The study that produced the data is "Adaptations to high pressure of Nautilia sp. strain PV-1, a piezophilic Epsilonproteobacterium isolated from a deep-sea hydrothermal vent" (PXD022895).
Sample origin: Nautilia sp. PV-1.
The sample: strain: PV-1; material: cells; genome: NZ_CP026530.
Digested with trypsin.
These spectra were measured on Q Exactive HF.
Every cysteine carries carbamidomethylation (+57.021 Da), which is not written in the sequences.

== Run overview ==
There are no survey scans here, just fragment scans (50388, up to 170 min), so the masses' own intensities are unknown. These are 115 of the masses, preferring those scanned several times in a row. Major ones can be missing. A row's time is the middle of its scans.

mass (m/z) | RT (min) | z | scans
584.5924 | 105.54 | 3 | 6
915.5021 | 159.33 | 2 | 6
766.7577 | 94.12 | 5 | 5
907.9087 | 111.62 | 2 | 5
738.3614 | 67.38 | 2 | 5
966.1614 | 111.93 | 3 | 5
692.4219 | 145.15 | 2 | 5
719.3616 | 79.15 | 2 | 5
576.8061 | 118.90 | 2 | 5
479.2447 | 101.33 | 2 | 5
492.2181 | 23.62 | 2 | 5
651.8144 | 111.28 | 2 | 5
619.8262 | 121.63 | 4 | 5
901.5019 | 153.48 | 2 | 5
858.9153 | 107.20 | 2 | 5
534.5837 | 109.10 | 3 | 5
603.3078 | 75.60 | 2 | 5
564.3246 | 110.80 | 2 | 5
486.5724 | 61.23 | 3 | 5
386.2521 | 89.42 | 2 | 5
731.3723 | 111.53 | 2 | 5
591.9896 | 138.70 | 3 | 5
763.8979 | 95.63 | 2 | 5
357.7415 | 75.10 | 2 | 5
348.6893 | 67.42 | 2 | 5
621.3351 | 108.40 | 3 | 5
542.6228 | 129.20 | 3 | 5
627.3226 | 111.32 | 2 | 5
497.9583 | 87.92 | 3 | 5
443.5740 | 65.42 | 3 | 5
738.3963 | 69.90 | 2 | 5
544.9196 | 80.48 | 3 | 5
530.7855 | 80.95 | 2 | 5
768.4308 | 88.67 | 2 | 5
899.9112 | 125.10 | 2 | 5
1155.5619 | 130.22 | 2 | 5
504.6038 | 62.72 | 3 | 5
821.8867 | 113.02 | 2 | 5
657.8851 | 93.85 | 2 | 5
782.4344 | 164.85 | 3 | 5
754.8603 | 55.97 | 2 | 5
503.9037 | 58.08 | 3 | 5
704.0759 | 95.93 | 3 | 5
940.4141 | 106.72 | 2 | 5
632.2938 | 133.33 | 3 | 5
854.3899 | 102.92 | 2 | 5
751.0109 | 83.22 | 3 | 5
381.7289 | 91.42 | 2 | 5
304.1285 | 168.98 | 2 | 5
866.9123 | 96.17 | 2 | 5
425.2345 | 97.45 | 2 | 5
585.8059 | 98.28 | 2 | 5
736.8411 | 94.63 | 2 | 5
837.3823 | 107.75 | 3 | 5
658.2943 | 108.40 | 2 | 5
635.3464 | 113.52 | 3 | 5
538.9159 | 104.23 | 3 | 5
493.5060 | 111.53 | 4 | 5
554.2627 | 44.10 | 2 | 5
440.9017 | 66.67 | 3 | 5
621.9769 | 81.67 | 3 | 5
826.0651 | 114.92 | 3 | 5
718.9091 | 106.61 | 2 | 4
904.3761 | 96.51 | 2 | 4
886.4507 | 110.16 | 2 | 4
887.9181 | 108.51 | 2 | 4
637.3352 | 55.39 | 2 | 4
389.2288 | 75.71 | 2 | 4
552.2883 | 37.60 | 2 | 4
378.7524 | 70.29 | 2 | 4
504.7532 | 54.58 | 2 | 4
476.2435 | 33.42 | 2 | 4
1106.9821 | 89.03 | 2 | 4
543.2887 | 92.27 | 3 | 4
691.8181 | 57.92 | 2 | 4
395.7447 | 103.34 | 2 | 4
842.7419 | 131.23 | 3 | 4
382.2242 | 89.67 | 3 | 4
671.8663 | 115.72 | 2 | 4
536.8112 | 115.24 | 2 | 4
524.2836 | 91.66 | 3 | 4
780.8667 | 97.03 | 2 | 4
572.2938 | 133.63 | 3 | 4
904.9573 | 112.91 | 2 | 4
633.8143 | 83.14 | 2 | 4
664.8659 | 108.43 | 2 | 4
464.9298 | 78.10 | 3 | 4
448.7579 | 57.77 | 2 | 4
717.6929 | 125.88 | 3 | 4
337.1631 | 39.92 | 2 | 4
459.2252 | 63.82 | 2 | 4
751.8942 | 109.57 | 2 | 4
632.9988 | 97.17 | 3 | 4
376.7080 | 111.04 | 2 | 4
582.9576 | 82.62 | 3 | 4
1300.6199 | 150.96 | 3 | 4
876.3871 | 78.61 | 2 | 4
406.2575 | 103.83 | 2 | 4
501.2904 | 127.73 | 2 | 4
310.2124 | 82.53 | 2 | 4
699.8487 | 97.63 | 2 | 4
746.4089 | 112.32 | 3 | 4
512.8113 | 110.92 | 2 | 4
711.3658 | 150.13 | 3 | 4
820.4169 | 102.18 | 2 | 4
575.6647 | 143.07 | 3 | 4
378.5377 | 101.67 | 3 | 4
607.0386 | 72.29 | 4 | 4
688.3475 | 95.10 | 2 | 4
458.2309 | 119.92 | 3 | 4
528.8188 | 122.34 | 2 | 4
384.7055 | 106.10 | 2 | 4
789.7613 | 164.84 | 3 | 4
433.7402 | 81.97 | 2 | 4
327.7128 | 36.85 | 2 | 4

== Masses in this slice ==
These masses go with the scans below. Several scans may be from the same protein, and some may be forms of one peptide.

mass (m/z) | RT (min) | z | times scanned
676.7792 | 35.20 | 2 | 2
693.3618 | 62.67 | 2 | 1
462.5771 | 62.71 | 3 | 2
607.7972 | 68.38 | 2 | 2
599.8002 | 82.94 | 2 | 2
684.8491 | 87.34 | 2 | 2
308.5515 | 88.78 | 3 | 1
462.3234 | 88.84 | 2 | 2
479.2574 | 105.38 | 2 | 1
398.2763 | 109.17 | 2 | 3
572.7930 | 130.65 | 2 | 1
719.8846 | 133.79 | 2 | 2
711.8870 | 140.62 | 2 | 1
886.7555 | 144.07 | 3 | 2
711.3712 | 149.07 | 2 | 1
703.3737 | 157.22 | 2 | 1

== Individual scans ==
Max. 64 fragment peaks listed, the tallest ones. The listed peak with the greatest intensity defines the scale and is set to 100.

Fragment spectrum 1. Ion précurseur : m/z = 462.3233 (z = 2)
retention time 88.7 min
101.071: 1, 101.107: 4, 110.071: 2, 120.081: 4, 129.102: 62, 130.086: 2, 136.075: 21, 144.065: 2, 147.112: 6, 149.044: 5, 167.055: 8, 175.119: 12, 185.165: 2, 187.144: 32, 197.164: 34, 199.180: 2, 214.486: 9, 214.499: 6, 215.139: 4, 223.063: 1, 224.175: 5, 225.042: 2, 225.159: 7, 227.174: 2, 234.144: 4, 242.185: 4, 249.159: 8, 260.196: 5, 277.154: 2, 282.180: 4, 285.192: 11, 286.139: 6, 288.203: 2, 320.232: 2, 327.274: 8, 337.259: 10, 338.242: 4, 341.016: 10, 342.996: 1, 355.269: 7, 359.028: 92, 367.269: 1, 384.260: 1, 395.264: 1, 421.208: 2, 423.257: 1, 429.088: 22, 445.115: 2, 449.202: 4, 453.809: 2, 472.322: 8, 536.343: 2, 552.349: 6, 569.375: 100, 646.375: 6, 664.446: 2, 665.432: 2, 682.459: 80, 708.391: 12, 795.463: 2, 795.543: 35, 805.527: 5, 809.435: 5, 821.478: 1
Assignments: 175.119 y1 +R, 288.203 y2 +L, 472.322 y4 +AL, 569.375 y5 +P, 285.192 y5^2+, 682.459 y6 +L, 795.543 y7 +I, 242.185 b2 +KI, 355.269 b3 +L, 384.260 y3-17, 552.349 y5-17, 665.432 y6-17, 224.175 b2-18, 225.159 b2-17, 337.259 b3-18, 338.242 b3-17, 101.107 a1, 327.274 a3, 453.809 prec-17^2+, 199.180 IL-28 internal, 227.174 IL internal, 282.180 LPA internal, 395.264 ILPA internal
Possible identities:
1) KILPALLR - confident, 99%
From: NADH-ubiquinone oxidoreductase 20 kDa subunit (NAMH_1422, B9L626, Nautilia profundicola)

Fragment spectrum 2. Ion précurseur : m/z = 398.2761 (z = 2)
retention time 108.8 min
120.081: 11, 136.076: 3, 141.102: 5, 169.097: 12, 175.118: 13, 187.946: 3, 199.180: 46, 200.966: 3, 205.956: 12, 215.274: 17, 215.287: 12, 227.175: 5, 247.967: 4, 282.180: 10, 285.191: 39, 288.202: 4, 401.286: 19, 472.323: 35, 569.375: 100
Relative to scan 1, the neutral mass is about 128.09 Da lighter. Recurring here: scan 1's y1, y2, y4, y5 and y5^2+. Shifted by that mass: that scan's b3 to 227.175 (b2 here).
Assignments: 175.118 y1 +R, 288.202 y2 +L, 401.286 y3 +L, 472.323 y4 +A, 569.375 y5 +P, 285.191 y5^2+, 227.175 b2 +IL, 199.180 a2, 141.102 PA-28 internal, 169.097 PA internal, 282.180 LPA internal
Possible identities:
1) ILPALLR - fairly confident, 95%
From: NADH-ubiquinone oxidoreductase 20 kDa subunit (NAMH_1422, B9L626, Nautilia profundicola)

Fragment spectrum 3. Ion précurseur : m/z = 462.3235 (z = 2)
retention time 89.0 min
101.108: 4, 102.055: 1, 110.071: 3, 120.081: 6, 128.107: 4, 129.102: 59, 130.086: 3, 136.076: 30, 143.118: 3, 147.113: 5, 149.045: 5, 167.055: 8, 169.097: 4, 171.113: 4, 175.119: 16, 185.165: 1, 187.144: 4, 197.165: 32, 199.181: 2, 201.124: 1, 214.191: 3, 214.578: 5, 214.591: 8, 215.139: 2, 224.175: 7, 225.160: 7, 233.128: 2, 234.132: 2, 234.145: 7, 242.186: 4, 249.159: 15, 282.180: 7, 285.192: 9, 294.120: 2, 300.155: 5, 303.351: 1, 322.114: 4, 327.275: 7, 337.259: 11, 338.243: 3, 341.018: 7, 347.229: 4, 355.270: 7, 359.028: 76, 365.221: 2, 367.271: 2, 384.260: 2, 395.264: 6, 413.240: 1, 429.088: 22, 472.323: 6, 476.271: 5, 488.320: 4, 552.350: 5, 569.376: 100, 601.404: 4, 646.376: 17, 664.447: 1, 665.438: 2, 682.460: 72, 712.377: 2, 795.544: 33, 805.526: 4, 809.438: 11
Same precursor as scan 1 and at about the same time. Recurring here: scan 1's b2, b3, y1, y4, y5, y5^2+, y6 and y7.
Assignments: 175.119 y1 +R, 472.323 y4 +ALL, 569.376 y5 +P, 285.192 y5^2+, 682.460 y6 +L, 795.544 y7 +I, 242.186 b2 +KI, 355.270 b3 +L, 384.260 y3-17, 552.350 y5-17, 665.438 y6-17, 224.175 b2-18, 225.160 b2-17, 337.259 b3-18, 338.243 b3-17, 101.108 a1, 214.191 a2, 327.275 a3, 169.097 PA internal, 282.180 LPA internal, 395.264 ILPA internal
Possible identities:
1) KILPALLR - confident, 99%
From: NADH-ubiquinone oxidoreductase 20 kDa subunit (NAMH_1422, B9L626, Nautilia profundicola)

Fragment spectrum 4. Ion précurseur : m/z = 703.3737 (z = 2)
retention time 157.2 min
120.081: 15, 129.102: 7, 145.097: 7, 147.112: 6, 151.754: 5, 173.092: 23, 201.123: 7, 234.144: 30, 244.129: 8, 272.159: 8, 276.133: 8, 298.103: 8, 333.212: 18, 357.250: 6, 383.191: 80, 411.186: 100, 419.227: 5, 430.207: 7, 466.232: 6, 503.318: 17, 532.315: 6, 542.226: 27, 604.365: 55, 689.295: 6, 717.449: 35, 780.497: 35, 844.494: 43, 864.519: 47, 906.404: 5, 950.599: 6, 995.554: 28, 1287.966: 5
Assignments: 147.112 y1 +K, 234.144 y2 +S, 333.212 y3 +V, 503.318 y5 +GL, 604.365 y6 +T, 717.449 y7 +I, 864.519 y8 +F, 995.554 y9 +M, 298.103 b3 +[-17.0265]-QAD, 411.186 b4 +I, 542.226 b5 +M, 689.295 b6 +F, 129.102 y1-18, 383.191 a4, 272.159 ITG internal, 419.227 FITG internal, 120.081 immonium F
Possible identities:
1) [-17.0265]-QADIMFITGLVSK - confident, 99%
From: NADH-ubiquinone oxidoreductase 20 kDa subunit (NAMH_1422, B9L626, Nautilia profundicola)

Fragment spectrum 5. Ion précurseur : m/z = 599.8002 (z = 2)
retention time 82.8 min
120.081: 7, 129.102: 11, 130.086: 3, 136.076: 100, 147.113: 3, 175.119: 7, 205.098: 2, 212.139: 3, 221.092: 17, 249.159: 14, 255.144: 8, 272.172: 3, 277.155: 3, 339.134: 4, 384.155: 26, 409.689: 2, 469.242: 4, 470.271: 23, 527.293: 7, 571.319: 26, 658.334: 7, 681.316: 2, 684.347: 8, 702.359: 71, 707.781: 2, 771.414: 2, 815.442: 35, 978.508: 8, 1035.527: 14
Assignments: 175.119 y1 +R, 272.172 y2 +P, 470.271 y4 +PT, 571.319 y5 +T, 702.359 y6 +M, 815.442 y7 +I, 978.508 y8 +Y, 1035.527 y9 +G, 221.092 b2 +YG, 384.155 b3 +Y, 255.144 y2-17, 277.155 y5-18^2+, 684.347 y6-18, 136.076 immonium Y
Possible identities:
1) YGYIMTPTPR - confident, 99%
From: NADH-ubiquinone oxidoreductase 20 kDa subunit (NAMH_1422, B9L626, Nautilia profundicola)

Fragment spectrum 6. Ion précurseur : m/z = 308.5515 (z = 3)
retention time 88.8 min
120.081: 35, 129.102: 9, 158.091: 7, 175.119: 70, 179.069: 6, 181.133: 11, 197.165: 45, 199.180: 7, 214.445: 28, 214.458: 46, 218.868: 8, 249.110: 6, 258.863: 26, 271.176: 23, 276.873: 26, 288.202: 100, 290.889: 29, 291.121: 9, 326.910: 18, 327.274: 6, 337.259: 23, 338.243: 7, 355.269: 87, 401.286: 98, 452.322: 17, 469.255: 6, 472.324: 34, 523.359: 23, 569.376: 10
Same neutral mass as scan 3, in a different charge state and at about the same time. The peaks in common include scan 3's b3, y1, y4 and y5.
Assignments: 175.119 y1 +R, 288.202 y2 +L, 401.286 y3 +L, 472.324 y4 +A, 569.376 y5 +P, 355.269 b3 +KIL, 452.322 b4 +P, 523.359 b5 +A, 158.091 y1-17, 271.176 y2-17, 337.259 b3-18, 338.243 b3-17, 327.274 a3
Possible identities:
1) KILPALLR - confident, 99%
From: NADH-ubiquinone oxidoreductase 20 kDa subunit (NAMH_1422, B9L626, Nautilia profundicola)

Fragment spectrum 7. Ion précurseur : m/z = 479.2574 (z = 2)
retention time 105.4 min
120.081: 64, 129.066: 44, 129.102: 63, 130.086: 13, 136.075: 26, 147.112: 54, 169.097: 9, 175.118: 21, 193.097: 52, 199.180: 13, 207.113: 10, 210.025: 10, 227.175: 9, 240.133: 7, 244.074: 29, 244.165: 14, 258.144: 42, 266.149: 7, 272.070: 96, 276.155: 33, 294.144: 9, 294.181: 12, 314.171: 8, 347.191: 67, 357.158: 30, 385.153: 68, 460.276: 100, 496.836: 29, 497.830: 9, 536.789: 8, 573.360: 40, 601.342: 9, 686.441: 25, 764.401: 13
Assignments: 147.112 y1 +K, 276.155 y2 +E, 347.191 y3 +A, 460.276 y4 +L, 573.360 y5 +I, 686.441 y6 +L, 272.070 b2 +[-17.0265]-QC, 385.153 b3 +L, 129.102 y1-18, 130.086 y1-17, 258.144 y2-18, 244.074 a2, 357.158 a3, 199.180 LI-28 internal, 227.175 LI internal, 314.171 LAE internal
Possible identities:
1) [-17.0265]-QCLILAEK - confident, 99%
From: Rubrerythrin subfamily (NAMH_1225, B9L5I0, Nautilia profundicola)

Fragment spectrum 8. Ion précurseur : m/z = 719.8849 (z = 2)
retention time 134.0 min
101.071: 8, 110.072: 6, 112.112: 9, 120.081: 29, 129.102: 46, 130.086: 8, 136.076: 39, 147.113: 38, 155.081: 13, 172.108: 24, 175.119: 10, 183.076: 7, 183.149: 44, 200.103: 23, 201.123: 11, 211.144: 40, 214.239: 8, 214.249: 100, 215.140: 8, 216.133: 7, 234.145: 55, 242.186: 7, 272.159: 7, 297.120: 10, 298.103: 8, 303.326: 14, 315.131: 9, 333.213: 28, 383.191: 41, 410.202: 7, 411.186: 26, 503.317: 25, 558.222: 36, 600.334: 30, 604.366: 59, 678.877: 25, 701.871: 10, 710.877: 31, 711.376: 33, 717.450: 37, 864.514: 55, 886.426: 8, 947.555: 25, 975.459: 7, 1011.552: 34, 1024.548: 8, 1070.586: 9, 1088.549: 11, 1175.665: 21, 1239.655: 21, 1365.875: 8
Compared with scan 4, the neutral mass is about 33.02 Da heavier. Shared peaks include scan 4's y1, y2, y3, y5, y6, y7 and y8.
Assignments: 147.113 y1 +K, 234.145 y2 +S, 333.213 y3 +V, 503.317 y5 +GL, 604.366 y6 +T, 717.450 y7 +I, 864.514 y8 +F, 1011.552 y9 +M[+15.9949], 1239.655 y11 +DI, 200.103 b2 +QA, 315.131 b3 +D, 129.102 y1-18, 130.086 y1-17, 216.133 y2-18, 947.555 y9-64, 1175.665 y11-64, 183.076 b2-17, 297.120 b3-18, 298.103 b3-17, 410.202 b4-18, 411.186 b4-17, 558.222 b5-17, 975.459 b9-18, 1088.549 b10-18, 101.071 a1, 172.108 a2, 710.877 prec-18^2+, 711.376 prec-17^2+, 215.140 IT internal, 272.159 ITG internal, 120.081 immonium F
Possible identities:
1) QADIM[+15.9949]FITGLVSK - confident, 99%
From: NADH-ubiquinone oxidoreductase 20 kDa subunit (NAMH_1422, B9L626, Nautilia profundicola)

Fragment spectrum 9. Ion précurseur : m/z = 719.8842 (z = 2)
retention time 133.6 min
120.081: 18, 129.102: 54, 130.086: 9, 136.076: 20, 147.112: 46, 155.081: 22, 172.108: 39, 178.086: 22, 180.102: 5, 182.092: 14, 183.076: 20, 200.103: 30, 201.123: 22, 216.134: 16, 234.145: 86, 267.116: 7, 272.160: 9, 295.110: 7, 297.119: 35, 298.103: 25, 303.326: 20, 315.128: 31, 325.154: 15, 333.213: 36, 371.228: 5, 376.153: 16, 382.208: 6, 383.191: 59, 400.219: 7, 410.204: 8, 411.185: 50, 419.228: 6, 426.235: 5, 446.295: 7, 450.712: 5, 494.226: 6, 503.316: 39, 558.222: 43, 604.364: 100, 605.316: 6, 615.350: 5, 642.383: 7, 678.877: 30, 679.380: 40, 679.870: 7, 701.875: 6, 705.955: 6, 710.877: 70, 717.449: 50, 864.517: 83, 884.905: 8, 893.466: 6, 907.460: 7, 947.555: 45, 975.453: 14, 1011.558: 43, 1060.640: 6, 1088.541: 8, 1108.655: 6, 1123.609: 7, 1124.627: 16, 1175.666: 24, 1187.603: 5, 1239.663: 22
The same precursor as scan 8 and at about the same time. The peaks in common include scan 8's y2, y3, y5, y6, y7, y8, y9 and y11.
Assignments: 147.112 y1 +K, 234.145 y2 +S, 333.213 y3 +V, 446.295 y4 +L, 503.316 y5 +G, 604.364 y6 +T, 717.449 y7 +I, 864.517 y8 +F, 1011.558 y9 +M[+15.9949], 1124.627 y10 +I, 1239.663 y11 +D, 200.103 b2 +QA, 315.128 b3 +D, 129.102 y1-18, 130.086 y1-17, 216.134 y2-18, 947.555 y9-64, 1060.640 y10-64, 1175.666 y11-64, 182.092 b2-18, 183.076 b2-17, 297.119 b3-18, 298.103 b3-17, 410.204 b4-18, 411.185 b4-17, 558.222 b5-17, 975.453 b9-18, 1088.541 b10-18, 1187.603 b11-18, 172.108 a2, 710.877 prec-18^2+, 267.116 M[+15.9949]F-28 internal, 272.160 ITG internal, 295.110 M[+15.9949]F internal, 371.228 TGLV internal, 376.153 DIM[+15.9949] internal, 419.228 FITG internal, 120.081 immonium F
Possible identities:
1) QADIM[+15.9949]FITGLVSK - confident, 99%
From: NADH-ubiquinone oxidoreductase 20 kDa subunit (NAMH_1422, B9L626, Nautilia profundicola)

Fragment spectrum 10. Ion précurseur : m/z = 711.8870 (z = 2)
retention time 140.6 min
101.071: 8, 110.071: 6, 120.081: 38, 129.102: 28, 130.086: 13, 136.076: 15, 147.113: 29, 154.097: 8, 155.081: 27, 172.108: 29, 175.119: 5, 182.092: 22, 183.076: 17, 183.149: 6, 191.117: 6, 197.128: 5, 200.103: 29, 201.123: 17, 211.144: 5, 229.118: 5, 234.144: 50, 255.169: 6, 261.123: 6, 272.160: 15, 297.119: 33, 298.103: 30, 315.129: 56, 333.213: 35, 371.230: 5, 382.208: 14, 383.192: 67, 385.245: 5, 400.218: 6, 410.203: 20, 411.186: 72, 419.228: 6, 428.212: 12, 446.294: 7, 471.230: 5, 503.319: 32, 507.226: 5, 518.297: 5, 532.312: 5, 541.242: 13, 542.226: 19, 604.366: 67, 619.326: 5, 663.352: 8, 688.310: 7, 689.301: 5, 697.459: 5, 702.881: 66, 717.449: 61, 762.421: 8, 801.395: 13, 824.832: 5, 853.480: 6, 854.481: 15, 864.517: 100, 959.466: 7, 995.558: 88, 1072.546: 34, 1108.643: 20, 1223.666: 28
Against scan 9, the neutral mass is about 15.99 Da lighter. The peaks in common include that scan's y1, y2, y3, y4, y5, y6, y7 and y8. Moved by the same mass: scan 9's y9 to 995.558, y10 to 1108.643, y11 to 1223.666.
Assignments: 147.113 y1 +K, 234.144 y2 +S, 333.213 y3 +V, 446.294 y4 +L, 503.319 y5 +G, 604.366 y6 +T, 717.449 y7 +I, 864.517 y8 +F, 995.558 y9 +M, 1108.643 y10 +I, 1223.666 y11 +D, 200.103 b2 +QA, 315.129 b3 +D, 428.212 b4 +I, 129.102 y1-18, 130.086 y1-17, 182.092 b2-18, 183.076 b2-17, 297.119 b3-18, 298.103 b3-17, 410.203 b4-18, 411.186 b4-17, 541.242 b5-18, 542.226 b5-17, 688.310 b6-18, 689.301 b6-17, 801.395 b7-18, 959.466 b9-18, 1072.546 b10-18, 101.071 a1, 172.108 a2, 400.218 a4, 702.881 prec-18^2+, 201.123 DI-28 internal, 229.118 DI internal, 272.160 ITG internal, 371.230 TGLV internal, 385.245 ITGL internal, 419.228 FITG internal, 507.226 DIMF internal, 120.081 immonium F
Possible identities:
1) QADIMFITGLVSK - confident, 99%
From: NADH-ubiquinone oxidoreductase 20 kDa subunit (NAMH_1422, B9L626, Nautilia profundicola)

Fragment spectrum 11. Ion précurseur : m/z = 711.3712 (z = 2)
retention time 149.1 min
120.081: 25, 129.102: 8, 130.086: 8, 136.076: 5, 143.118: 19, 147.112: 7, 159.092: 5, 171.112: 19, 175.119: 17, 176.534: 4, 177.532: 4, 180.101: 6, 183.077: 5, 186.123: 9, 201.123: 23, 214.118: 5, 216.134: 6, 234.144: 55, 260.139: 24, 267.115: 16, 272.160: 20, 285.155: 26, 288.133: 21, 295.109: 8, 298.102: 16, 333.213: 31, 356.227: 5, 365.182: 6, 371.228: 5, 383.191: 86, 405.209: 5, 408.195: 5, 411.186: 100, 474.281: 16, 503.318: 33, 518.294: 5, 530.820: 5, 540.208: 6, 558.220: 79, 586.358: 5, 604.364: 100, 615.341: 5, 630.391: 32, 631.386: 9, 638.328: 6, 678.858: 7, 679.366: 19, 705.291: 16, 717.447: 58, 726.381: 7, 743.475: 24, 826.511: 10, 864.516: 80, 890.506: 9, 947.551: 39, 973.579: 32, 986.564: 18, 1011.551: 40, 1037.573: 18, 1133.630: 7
Relative to scan 4, this peptide measures about 16.00 Da heavier. Recurring here: scan 4's b4, y1, y2, y3, y5, y6, y7 and y8. Shifted by that mass: scan 4's b5 to 558.220, b6 to 705.291, y9 to 1011.551.
Assignments: 147.112 y1 +K, 234.144 y2 +S, 333.213 y3 +V, 503.318 y5 +GL, 604.364 y6 +T, 717.447 y7 +I, 864.516 y8 +F, 1011.551 y9 +M[+15.9949], 183.077 b2 +[-17.0265]-QA, 298.102 b3 +D, 411.186 b4 +I, 558.220 b5 +M[+15.9949], 705.291 b6 +F, 129.102 y1-18, 130.086 y1-17, 216.134 y2-18, 586.358 y6-18, 947.551 y9-64, 540.208 b5-18, 383.191 a4, 679.366 prec-64^2+, 143.118 GL-28 internal, 171.112 GL internal, 267.115 M[+15.9949]F-28 internal, 272.160 ITG internal, 295.109 M[+15.9949]F internal, 371.228 TGLV internal, 408.195 IM[+15.9949]F internal, 120.081 immonium F
Possible identities:
1) [-17.0265]-QADIM[+15.9949]FITGLVSK - confident, 99%
From: NADH-ubiquinone oxidoreductase 20 kDa subunit (NAMH_1422, B9L626, Nautilia profundicola)

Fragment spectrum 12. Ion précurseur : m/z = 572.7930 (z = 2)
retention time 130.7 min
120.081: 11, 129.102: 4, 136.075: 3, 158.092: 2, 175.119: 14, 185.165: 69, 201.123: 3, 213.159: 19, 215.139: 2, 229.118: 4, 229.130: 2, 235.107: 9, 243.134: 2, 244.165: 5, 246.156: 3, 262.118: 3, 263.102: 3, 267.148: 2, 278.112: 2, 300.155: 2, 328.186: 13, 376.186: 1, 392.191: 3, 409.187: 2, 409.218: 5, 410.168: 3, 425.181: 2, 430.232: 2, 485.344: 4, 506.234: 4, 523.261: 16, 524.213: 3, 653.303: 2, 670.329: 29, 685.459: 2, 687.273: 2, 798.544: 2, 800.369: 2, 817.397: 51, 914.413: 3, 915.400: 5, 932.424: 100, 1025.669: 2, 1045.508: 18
Assignments: 175.119 y1 +R, 246.156 y2 +A, 409.218 y3 +Y, 523.261 y4 +N, 670.329 y5 +F, 817.397 y6 +F, 932.424 y7 +D, 1045.508 y8 +L, 213.159 b2 +VL, 328.186 b3 +D, 158.092 y1-17, 229.130 y2-17, 392.191 y3-17, 506.234 y4-17, 653.303 y5-17, 800.369 y6-17, 914.413 y7-18, 915.400 y7-17, 185.165 a2, 201.123 LD-28 internal, 229.118 LD internal, 235.107 YA internal, 262.118 FN internal, 263.102 DF internal, 278.112 NY internal, 376.186 LDF internal, 409.187 FFN internal, 410.168 DFF internal, 425.181 FNY internal, 524.213 DFFN internal, 120.081 immonium F, 136.075 immonium Y
Possible identities:
1) VLDFFNYAR - confident, 99%
From: NADH-ubiquinone oxidoreductase 20 kDa subunit (NAMH_1422, B9L626, Nautilia profundicola)

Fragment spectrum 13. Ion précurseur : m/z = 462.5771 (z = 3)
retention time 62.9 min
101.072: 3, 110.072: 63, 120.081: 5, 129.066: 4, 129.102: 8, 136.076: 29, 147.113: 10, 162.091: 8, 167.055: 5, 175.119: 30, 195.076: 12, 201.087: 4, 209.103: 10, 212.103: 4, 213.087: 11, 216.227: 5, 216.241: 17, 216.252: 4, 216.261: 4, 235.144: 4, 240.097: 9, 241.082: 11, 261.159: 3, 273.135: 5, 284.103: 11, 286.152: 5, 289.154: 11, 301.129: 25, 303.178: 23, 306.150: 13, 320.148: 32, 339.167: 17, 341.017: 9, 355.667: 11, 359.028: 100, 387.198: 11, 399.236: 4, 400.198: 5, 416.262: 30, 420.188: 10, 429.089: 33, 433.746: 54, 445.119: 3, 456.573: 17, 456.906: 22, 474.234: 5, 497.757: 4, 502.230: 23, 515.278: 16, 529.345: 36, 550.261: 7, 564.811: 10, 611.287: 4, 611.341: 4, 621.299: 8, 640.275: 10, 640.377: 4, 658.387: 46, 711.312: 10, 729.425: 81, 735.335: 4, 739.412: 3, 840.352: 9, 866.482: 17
Assignments: 175.119 y1 +R, 303.178 y2 +Q, 416.262 y3 +L, 529.345 y4 +L, 658.387 y5 +E, 729.425 y6 +A, 866.482 y7 +H, 433.746 y7^2+, 515.278 y8^2+ +Y, 564.811 y9^2+ +V, 286.152 y2-17, 399.236 y3-17, 640.377 y5-18, 240.097 b2-18, 241.082 b2-17, 339.167 b3-18, 502.230 b4-18, 640.275 b5-17, 320.148 b5-18^2+, 711.312 b6-17, 355.667 b6-18^2+, 840.352 b7-17, 420.188 b7-18^2+, 101.072 a1, 456.573 prec-18^3+, 456.906 prec-17^3+, 201.087 AE internal, 209.103 HA internal, 273.135 YH-28 internal, 301.129 YH internal, 400.198 VYH internal, 110.072 immonium H, 136.076 immonium Y
Possible identities:
1) QEVYHAELLQR - confident, 99%
From: Rubrerythrin subfamily (NAMH_1225, B9L5I0, Nautilia profundicola)

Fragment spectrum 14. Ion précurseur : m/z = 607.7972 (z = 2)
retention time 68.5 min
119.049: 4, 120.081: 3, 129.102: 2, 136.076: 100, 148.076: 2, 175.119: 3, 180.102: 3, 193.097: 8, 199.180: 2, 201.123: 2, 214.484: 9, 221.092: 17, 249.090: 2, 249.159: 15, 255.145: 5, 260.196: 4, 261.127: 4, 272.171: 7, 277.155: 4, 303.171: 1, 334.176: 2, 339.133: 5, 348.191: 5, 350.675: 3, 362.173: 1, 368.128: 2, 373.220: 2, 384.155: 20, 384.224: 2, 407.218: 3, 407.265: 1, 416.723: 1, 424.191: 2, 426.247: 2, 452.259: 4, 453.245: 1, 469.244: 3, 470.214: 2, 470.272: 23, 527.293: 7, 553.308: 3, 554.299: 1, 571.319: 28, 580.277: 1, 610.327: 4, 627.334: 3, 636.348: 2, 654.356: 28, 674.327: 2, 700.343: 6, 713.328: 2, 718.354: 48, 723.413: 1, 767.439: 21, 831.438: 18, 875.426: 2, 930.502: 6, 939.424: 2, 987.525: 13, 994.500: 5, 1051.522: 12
Relative to scan 5, this peptide measures about 15.99 Da heavier. Shared peaks include that scan's b2, b3, y1, y2, y4 and y5. Shifted by that mass: scan 5's y6 to 718.354, y7 to 831.438, y8 to 994.500, y9 to 1051.522.
Assignments: 175.119 y1 +R, 272.171 y2 +P, 373.220 y3 +T, 470.272 y4 +P, 571.319 y5 +T, 718.354 y6 +M[+15.9949], 831.438 y7 +I, 994.500 y8 +Y, 1051.522 y9 +G, 221.092 b2 +YG, 384.155 b3 +Y, 255.145 y2-17, 452.259 y4-18, 453.245 y4-17, 553.308 y5-18, 277.155 y5-18^2+, 654.356 y6-64, 700.343 y6-18, 350.675 y6-18^2+, 767.439 y7-64, 407.218 y7-18^2+, 930.502 y8-64, 987.525 y9-64, 580.277 b5-64, 193.097 a2, 249.090 M[+15.9949]T internal, 261.127 IM[+15.9949] internal, 334.176 GYI internal, 362.173 IM[+15.9949]T internal, 424.191 YIM[+15.9949] internal, 136.076 immonium Y
Possible identities:
1) YGYIM[+15.9949]TPTPR - confident, 99%
From: NADH-ubiquinone oxidoreductase 20 kDa subunit (NAMH_1422, B9L626, Nautilia profundicola)

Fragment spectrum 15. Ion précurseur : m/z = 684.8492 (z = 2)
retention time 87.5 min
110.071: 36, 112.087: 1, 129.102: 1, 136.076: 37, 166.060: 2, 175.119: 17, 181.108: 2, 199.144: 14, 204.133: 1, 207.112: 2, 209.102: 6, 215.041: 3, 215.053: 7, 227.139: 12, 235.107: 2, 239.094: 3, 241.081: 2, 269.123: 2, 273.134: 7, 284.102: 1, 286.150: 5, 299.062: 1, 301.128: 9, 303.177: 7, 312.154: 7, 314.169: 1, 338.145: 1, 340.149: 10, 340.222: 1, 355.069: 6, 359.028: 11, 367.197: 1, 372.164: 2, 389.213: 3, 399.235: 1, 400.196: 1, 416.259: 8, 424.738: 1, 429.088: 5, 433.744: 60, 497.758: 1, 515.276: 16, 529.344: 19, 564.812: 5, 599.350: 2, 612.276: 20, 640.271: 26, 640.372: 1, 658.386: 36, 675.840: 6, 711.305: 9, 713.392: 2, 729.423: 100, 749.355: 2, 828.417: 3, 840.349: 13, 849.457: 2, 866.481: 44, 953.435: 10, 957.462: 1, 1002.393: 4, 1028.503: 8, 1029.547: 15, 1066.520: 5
Compared with scan 13, the neutral mass is about 17.03 Da lighter. The peaks in common include scan 13's y3, y4, y5, y6, y7, y7^2+, y8^2+ and y9^2+.
Assignments: 175.119 y1 +R, 303.177 y2 +Q, 416.259 y3 +L, 529.344 y4 +L, 658.386 y5 +E, 729.423 y6 +A, 866.481 y7 +H, 433.744 y7^2+, 1029.547 y8 +Y, 515.276 y8^2+, 564.812 y9^2+ +V, 241.081 b2 +[-17.0265]-QE, 340.149 b3 +V, 640.271 b5 +YH, 711.305 b6 +A, 840.349 b7 +E, 953.435 b8 +L, 1066.520 b9 +L, 286.150 y2-17, 399.235 y3-17, 640.372 y5-18, 849.457 y7-17, 424.738 y7-18^2+, 312.154 a3, 612.276 a5, 675.840 prec-18^2+, 181.108 HA-28 internal, 209.102 HA internal, 273.134 YH-28 internal, 301.128 YH internal, 314.169 AEL internal, 338.145 HAE internal, 372.164 YHA internal, 400.196 VYH internal, 110.071 immonium H, 112.087 immonium R-17, 136.076 immonium Y
Possible identities:
1) [-17.0265]-QEVYHAELLQR - confident, 99%
From: Rubrerythrin subfamily (NAMH_1225, B9L5I0, Nautilia profundicola)

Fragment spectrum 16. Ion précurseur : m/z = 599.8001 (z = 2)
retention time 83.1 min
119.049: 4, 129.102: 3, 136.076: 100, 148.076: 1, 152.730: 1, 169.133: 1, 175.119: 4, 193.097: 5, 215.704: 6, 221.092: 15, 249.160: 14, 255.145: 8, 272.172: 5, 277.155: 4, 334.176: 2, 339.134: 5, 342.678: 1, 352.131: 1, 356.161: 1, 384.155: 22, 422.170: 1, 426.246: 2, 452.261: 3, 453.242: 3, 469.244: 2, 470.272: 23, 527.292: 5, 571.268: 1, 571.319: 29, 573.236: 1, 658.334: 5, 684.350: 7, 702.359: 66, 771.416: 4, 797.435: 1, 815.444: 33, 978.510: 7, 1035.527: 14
The same precursor as scan 5 and at about the same time. Shared peaks include scan 5's y1, y2, y4, y5, y6, y7, y8 and y9.
Assignments: 175.119 y1 +R, 272.172 y2 +P, 470.272 y4 +PT, 571.319 y5 +T, 702.359 y6 +M, 815.444 y7 +I, 978.510 y8 +Y, 1035.527 y9 +G, 221.092 b2 +YG, 384.155 b3 +Y, 255.145 y2-17, 452.261 y4-18, 453.242 y4-17, 277.155 y5-18^2+, 684.350 y6-18, 342.678 y6-18^2+, 797.435 y7-18, 193.097 a2, 356.161 a3, 334.176 GYI internal, 136.076 immonium Y
Possible identities:
1) YGYIMTPTPR - confident, 99%
From: NADH-ubiquinone oxidoreductase 20 kDa subunit (NAMH_1422, B9L626, Nautilia profundicola)

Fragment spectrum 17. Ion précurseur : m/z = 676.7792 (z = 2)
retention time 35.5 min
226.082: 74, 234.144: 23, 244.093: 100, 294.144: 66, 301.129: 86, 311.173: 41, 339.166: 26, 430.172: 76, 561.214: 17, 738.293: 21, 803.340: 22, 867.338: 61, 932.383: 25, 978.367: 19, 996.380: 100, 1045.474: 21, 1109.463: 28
Assignments: 738.293 y6, 867.338 y7 +E, 996.380 y8 +E, 1109.463 y9 +I, 244.093 b2 +EN, 803.340 y7-64, 932.383 y8-64, 978.367 y8-18, 226.082 b2-18, 339.166 b3-18
Possible identities:
1) ENIEEEM[+15.9949]DAEK - fairly confident, 90%
From: Rubrerythrin subfamily (NAMH_1225, B9L5I0, Nautilia profundicola)

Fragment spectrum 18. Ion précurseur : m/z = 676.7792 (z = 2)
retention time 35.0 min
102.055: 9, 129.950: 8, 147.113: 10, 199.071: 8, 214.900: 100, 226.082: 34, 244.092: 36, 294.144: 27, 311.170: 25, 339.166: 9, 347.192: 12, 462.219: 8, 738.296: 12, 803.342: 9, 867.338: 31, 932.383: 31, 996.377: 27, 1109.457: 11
The same precursor as scan 17. The peaks in common include scan 17's b2, y6, y7, y8 and y9.
Assignments: 147.113 y1 +K, 347.192 y3 +AE, 462.219 y4 +D, 738.296 y6 +EM[+15.9949], 867.338 y7 +E, 996.377 y8 +E, 1109.457 y9 +I, 244.092 b2 +EN, 803.342 y7-64, 932.383 y8-64, 226.082 b2-18, 339.166 b3-18, 102.055 a1
Possible identities:
1) ENIEEEM[+15.9949]DAEK - confident, 99%
From: Rubrerythrin subfamily (NAMH_1225, B9L5I0, Nautilia profundicola)

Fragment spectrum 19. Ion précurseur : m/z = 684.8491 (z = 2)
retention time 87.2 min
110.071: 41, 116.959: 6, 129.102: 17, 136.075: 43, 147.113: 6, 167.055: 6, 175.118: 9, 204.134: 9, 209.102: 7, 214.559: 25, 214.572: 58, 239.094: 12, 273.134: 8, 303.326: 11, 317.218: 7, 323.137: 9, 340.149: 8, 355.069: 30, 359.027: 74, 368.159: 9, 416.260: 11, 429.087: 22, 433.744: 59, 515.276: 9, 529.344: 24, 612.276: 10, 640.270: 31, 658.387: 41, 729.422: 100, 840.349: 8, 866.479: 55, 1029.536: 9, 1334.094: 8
The same precursor as scan 15 and at about the same time. Recurring here: scan 15's y3, y4, y5, y6, y7, y7^2+, y8 and y8^2+.
Assignments: 175.118 y1 +R, 416.260 y3 +LQ, 529.344 y4 +L, 658.387 y5 +E, 729.422 y6 +A, 866.479 y7 +H, 433.744 y7^2+, 1029.536 y8 +Y, 515.276 y8^2+, 340.149 b3 +[-17.0265]-QEV, 640.270 b5 +YH, 840.349 b7 +AE, 612.276 a5, 209.102 HA internal, 110.071 immonium H, 136.075 immonium Y
Possible identities:
1) [-17.0265]-QEVYHAELLQR - confident, 99%
From: Rubrerythrin subfamily (NAMH_1225, B9L5I0, Nautilia profundicola)

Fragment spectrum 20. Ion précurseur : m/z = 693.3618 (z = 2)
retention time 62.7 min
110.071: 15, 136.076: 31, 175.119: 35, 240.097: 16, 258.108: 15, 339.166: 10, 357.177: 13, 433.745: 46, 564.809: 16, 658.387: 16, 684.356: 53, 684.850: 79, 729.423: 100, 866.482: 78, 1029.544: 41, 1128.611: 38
The same neutral mass as scan 13, at another charge and at about the same time. Recurring here: scan 13's y1, y5, y6, y7, y7^2+ and y9^2+.
Assignments: 175.119 y1 +R, 658.387 y5, 729.423 y6 +A, 866.482 y7 +H, 433.745 y7^2+, 1029.544 y8 +Y, 1128.611 y9 +V, 564.809 y9^2+, 258.108 b2 +QE, 357.177 b3 +V, 240.097 b2-18, 339.166 b3-18, 684.356 prec-18^2+, 684.850 prec-17^2+, 110.071 immonium H, 136.076 immonium Y
Possible identities:
1) QEVYHAELLQR - confident, 99%
From: Rubrerythrin subfamily (NAMH_1225, B9L5I0, Nautilia profundicola)

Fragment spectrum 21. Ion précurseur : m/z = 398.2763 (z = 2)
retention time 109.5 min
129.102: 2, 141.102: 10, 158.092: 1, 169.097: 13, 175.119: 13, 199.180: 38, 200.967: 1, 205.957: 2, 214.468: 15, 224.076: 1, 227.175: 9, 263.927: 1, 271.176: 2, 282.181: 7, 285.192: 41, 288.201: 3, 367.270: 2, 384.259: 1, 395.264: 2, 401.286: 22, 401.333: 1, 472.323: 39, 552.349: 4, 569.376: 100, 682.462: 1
The same precursor as scan 2. Shared peaks include that scan's b2, y1, y2, y3, y4, y5 and y5^2+.
Assignments: 175.119 y1 +R, 288.201 y2 +L, 401.286 y3 +L, 472.323 y4 +A, 569.376 y5 +P, 285.192 y5^2+, 682.462 y6 +L, 227.175 b2 +IL, 395.264 b4 +PA, 158.092 y1-17, 271.176 y2-17, 384.259 y3-17, 552.349 y5-17, 199.180 a2, 367.270 a4, 141.102 PA-28 internal, 169.097 PA internal, 282.181 LPA internal
Possible identities:
1) ILPALLR - fairly confident, 95%
From: NADH-ubiquinone oxidoreductase 20 kDa subunit (NAMH_1422, B9L626, Nautilia profundicola)

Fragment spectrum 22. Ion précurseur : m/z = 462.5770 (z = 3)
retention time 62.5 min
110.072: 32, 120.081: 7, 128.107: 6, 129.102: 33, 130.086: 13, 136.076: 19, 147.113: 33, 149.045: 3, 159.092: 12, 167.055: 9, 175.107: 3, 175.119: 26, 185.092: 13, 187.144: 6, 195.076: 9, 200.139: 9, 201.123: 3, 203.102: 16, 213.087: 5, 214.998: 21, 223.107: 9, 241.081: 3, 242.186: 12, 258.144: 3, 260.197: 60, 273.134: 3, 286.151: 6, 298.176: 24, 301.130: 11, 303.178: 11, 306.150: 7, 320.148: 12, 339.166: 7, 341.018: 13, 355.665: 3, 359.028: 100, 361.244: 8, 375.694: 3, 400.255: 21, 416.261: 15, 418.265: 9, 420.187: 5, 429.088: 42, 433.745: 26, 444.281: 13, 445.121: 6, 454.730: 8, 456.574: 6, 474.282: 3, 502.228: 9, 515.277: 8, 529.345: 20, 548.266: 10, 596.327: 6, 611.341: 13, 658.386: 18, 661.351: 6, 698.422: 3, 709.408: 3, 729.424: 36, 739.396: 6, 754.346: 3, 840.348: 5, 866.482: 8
The same neutral mass as scan 20, at another charge and at about the same time. The peaks in common include that scan's y1, y5, y6, y7 and y7^2+.
Assignments: 175.119 y1 +R, 303.178 y2 +Q, 416.261 y3 +L, 529.345 y4 +L, 658.386 y5 +E, 729.424 y6 +A, 866.482 y7 +H, 433.745 y7^2+, 515.277 y8^2+ +Y, 286.151 y2-17, 241.081 b2-17, 339.166 b3-18, 502.228 b4-18, 320.148 b5-18^2+, 355.665 b6-18^2+, 840.348 b7-17, 420.187 b7-18^2+, 456.574 prec-18^3+, 110.072 immonium H, 136.076 immonium Y
Possible identities:
1) QEVYHAELLQR - confident, 99%
From: Rubrerythrin subfamily (NAMH_1225, B9L5I0, Nautilia profundicola)

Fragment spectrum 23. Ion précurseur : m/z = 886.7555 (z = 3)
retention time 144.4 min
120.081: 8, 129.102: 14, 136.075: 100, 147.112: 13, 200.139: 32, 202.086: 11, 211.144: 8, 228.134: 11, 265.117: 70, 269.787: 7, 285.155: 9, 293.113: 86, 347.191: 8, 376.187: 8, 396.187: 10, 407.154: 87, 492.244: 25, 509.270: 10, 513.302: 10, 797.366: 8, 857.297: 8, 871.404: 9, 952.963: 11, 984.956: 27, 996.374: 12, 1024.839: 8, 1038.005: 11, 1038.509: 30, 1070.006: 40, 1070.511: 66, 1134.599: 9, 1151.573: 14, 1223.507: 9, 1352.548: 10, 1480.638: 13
Relative to scan 18, this peptide measures about 1305.70 Da heavier. Recurring here: scan 18's y1, y3 and y8.
Assignments: 147.112 y1 +K, 347.191 y3 +AE, 996.374 y8, 1223.507 y10 +NI, 1352.548 y11 +E, 1480.638 y12 +K, 797.366 y13^2+ +L, 984.956 y16^2+ +VEF, 1070.006 y18^2+ +GI, 293.113 b2 +YE, 407.154 b3 +N, 129.102 y1-18, 1038.005 y18-64^2+, 265.117 a2, 200.139 NI-28 internal, 228.134 NI internal, 285.155 NIG internal, 376.187 VEF internal, 120.081 immonium F, 136.075 immonium Y, 1070.511 y18^2+ isotope
Possible identities:
1) YENIGIVEFLKENIEEEM[+15.9949]DAEK - confident, 99%
From: Rubrerythrin subfamily (NAMH_1225, B9L5I0, Nautilia profundicola)

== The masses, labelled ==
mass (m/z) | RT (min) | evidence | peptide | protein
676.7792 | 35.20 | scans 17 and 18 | ENIEEEM[+15.9949]DAEK | Rubrerythrin subfamily (B9L5I0)
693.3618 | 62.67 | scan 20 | QEVYHAELLQR | Rubrerythrin subfamily (B9L5I0)
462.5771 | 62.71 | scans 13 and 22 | QEVYHAELLQR | Rubrerythrin subfamily (B9L5I0)
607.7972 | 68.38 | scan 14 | YGYIM[+15.9949]TPTPR | NADH-ubiquinone oxidoreductase 20 kDa subunit (B9L626)
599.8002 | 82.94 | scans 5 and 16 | YGYIMTPTPR | NADH-ubiquinone oxidoreductase 20 kDa subunit (B9L626)
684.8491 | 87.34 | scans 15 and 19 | [-17.0265]-QEVYHAELLQR | Rubrerythrin subfamily (B9L5I0)
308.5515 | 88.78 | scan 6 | KILPALLR | NADH-ubiquinone oxidoreductase 20 kDa subunit (B9L626)
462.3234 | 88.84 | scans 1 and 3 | KILPALLR | NADH-ubiquinone oxidoreductase 20 kDa subunit (B9L626)
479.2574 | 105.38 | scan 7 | [-17.0265]-QCLILAEK | Rubrerythrin subfamily (B9L5I0)
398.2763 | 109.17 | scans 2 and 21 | ILPALLR | NADH-ubiquinone oxidoreductase 20 kDa subunit (B9L626)
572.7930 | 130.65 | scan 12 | VLDFFNYAR | NADH-ubiquinone oxidoreductase 20 kDa subunit (B9L626)
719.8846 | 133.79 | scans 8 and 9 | QADIM[+15.9949]FITGLVSK | NADH-ubiquinone oxidoreductase 20 kDa subunit (B9L626)
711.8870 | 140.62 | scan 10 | QADIMFITGLVSK | NADH-ubiquinone oxidoreductase 20 kDa subunit (B9L626)
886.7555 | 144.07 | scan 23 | YENIGIVEFLKENIEEEM[+15.9949]DAEK | Rubrerythrin subfamily (B9L5I0)
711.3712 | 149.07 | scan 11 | [-17.0265]-QADIM[+15.9949]FITGLVSK | NADH-ubiquinone oxidoreductase 20 kDa subunit (B9L626)
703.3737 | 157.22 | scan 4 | [-17.0265]-QADIMFITGLVSK | NADH-ubiquinone oxidoreductase 20 kDa subunit (B9L626)

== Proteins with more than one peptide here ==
- Scans 1, 2, 3, 4, 5, 6, 8, 9, 10, 11, 12, 14, 16 and 21: 5 peptides of NADH-ubiquinone oxidoreductase 20 kDa subunit (NAMH_1422, B9L626, Nautilia profundicola). These scans cover residues 4-12 and 43-73 of its 157 residues.
- Scans 7, 13, 15, 17, 18, 19, 20, 22 and 23: 4 peptides of Rubrerythrin subfamily (NAMH_1225, B9L5I0, Nautilia profundicola). These scans cover residues 213-242 and 258-268 of its 276 residues.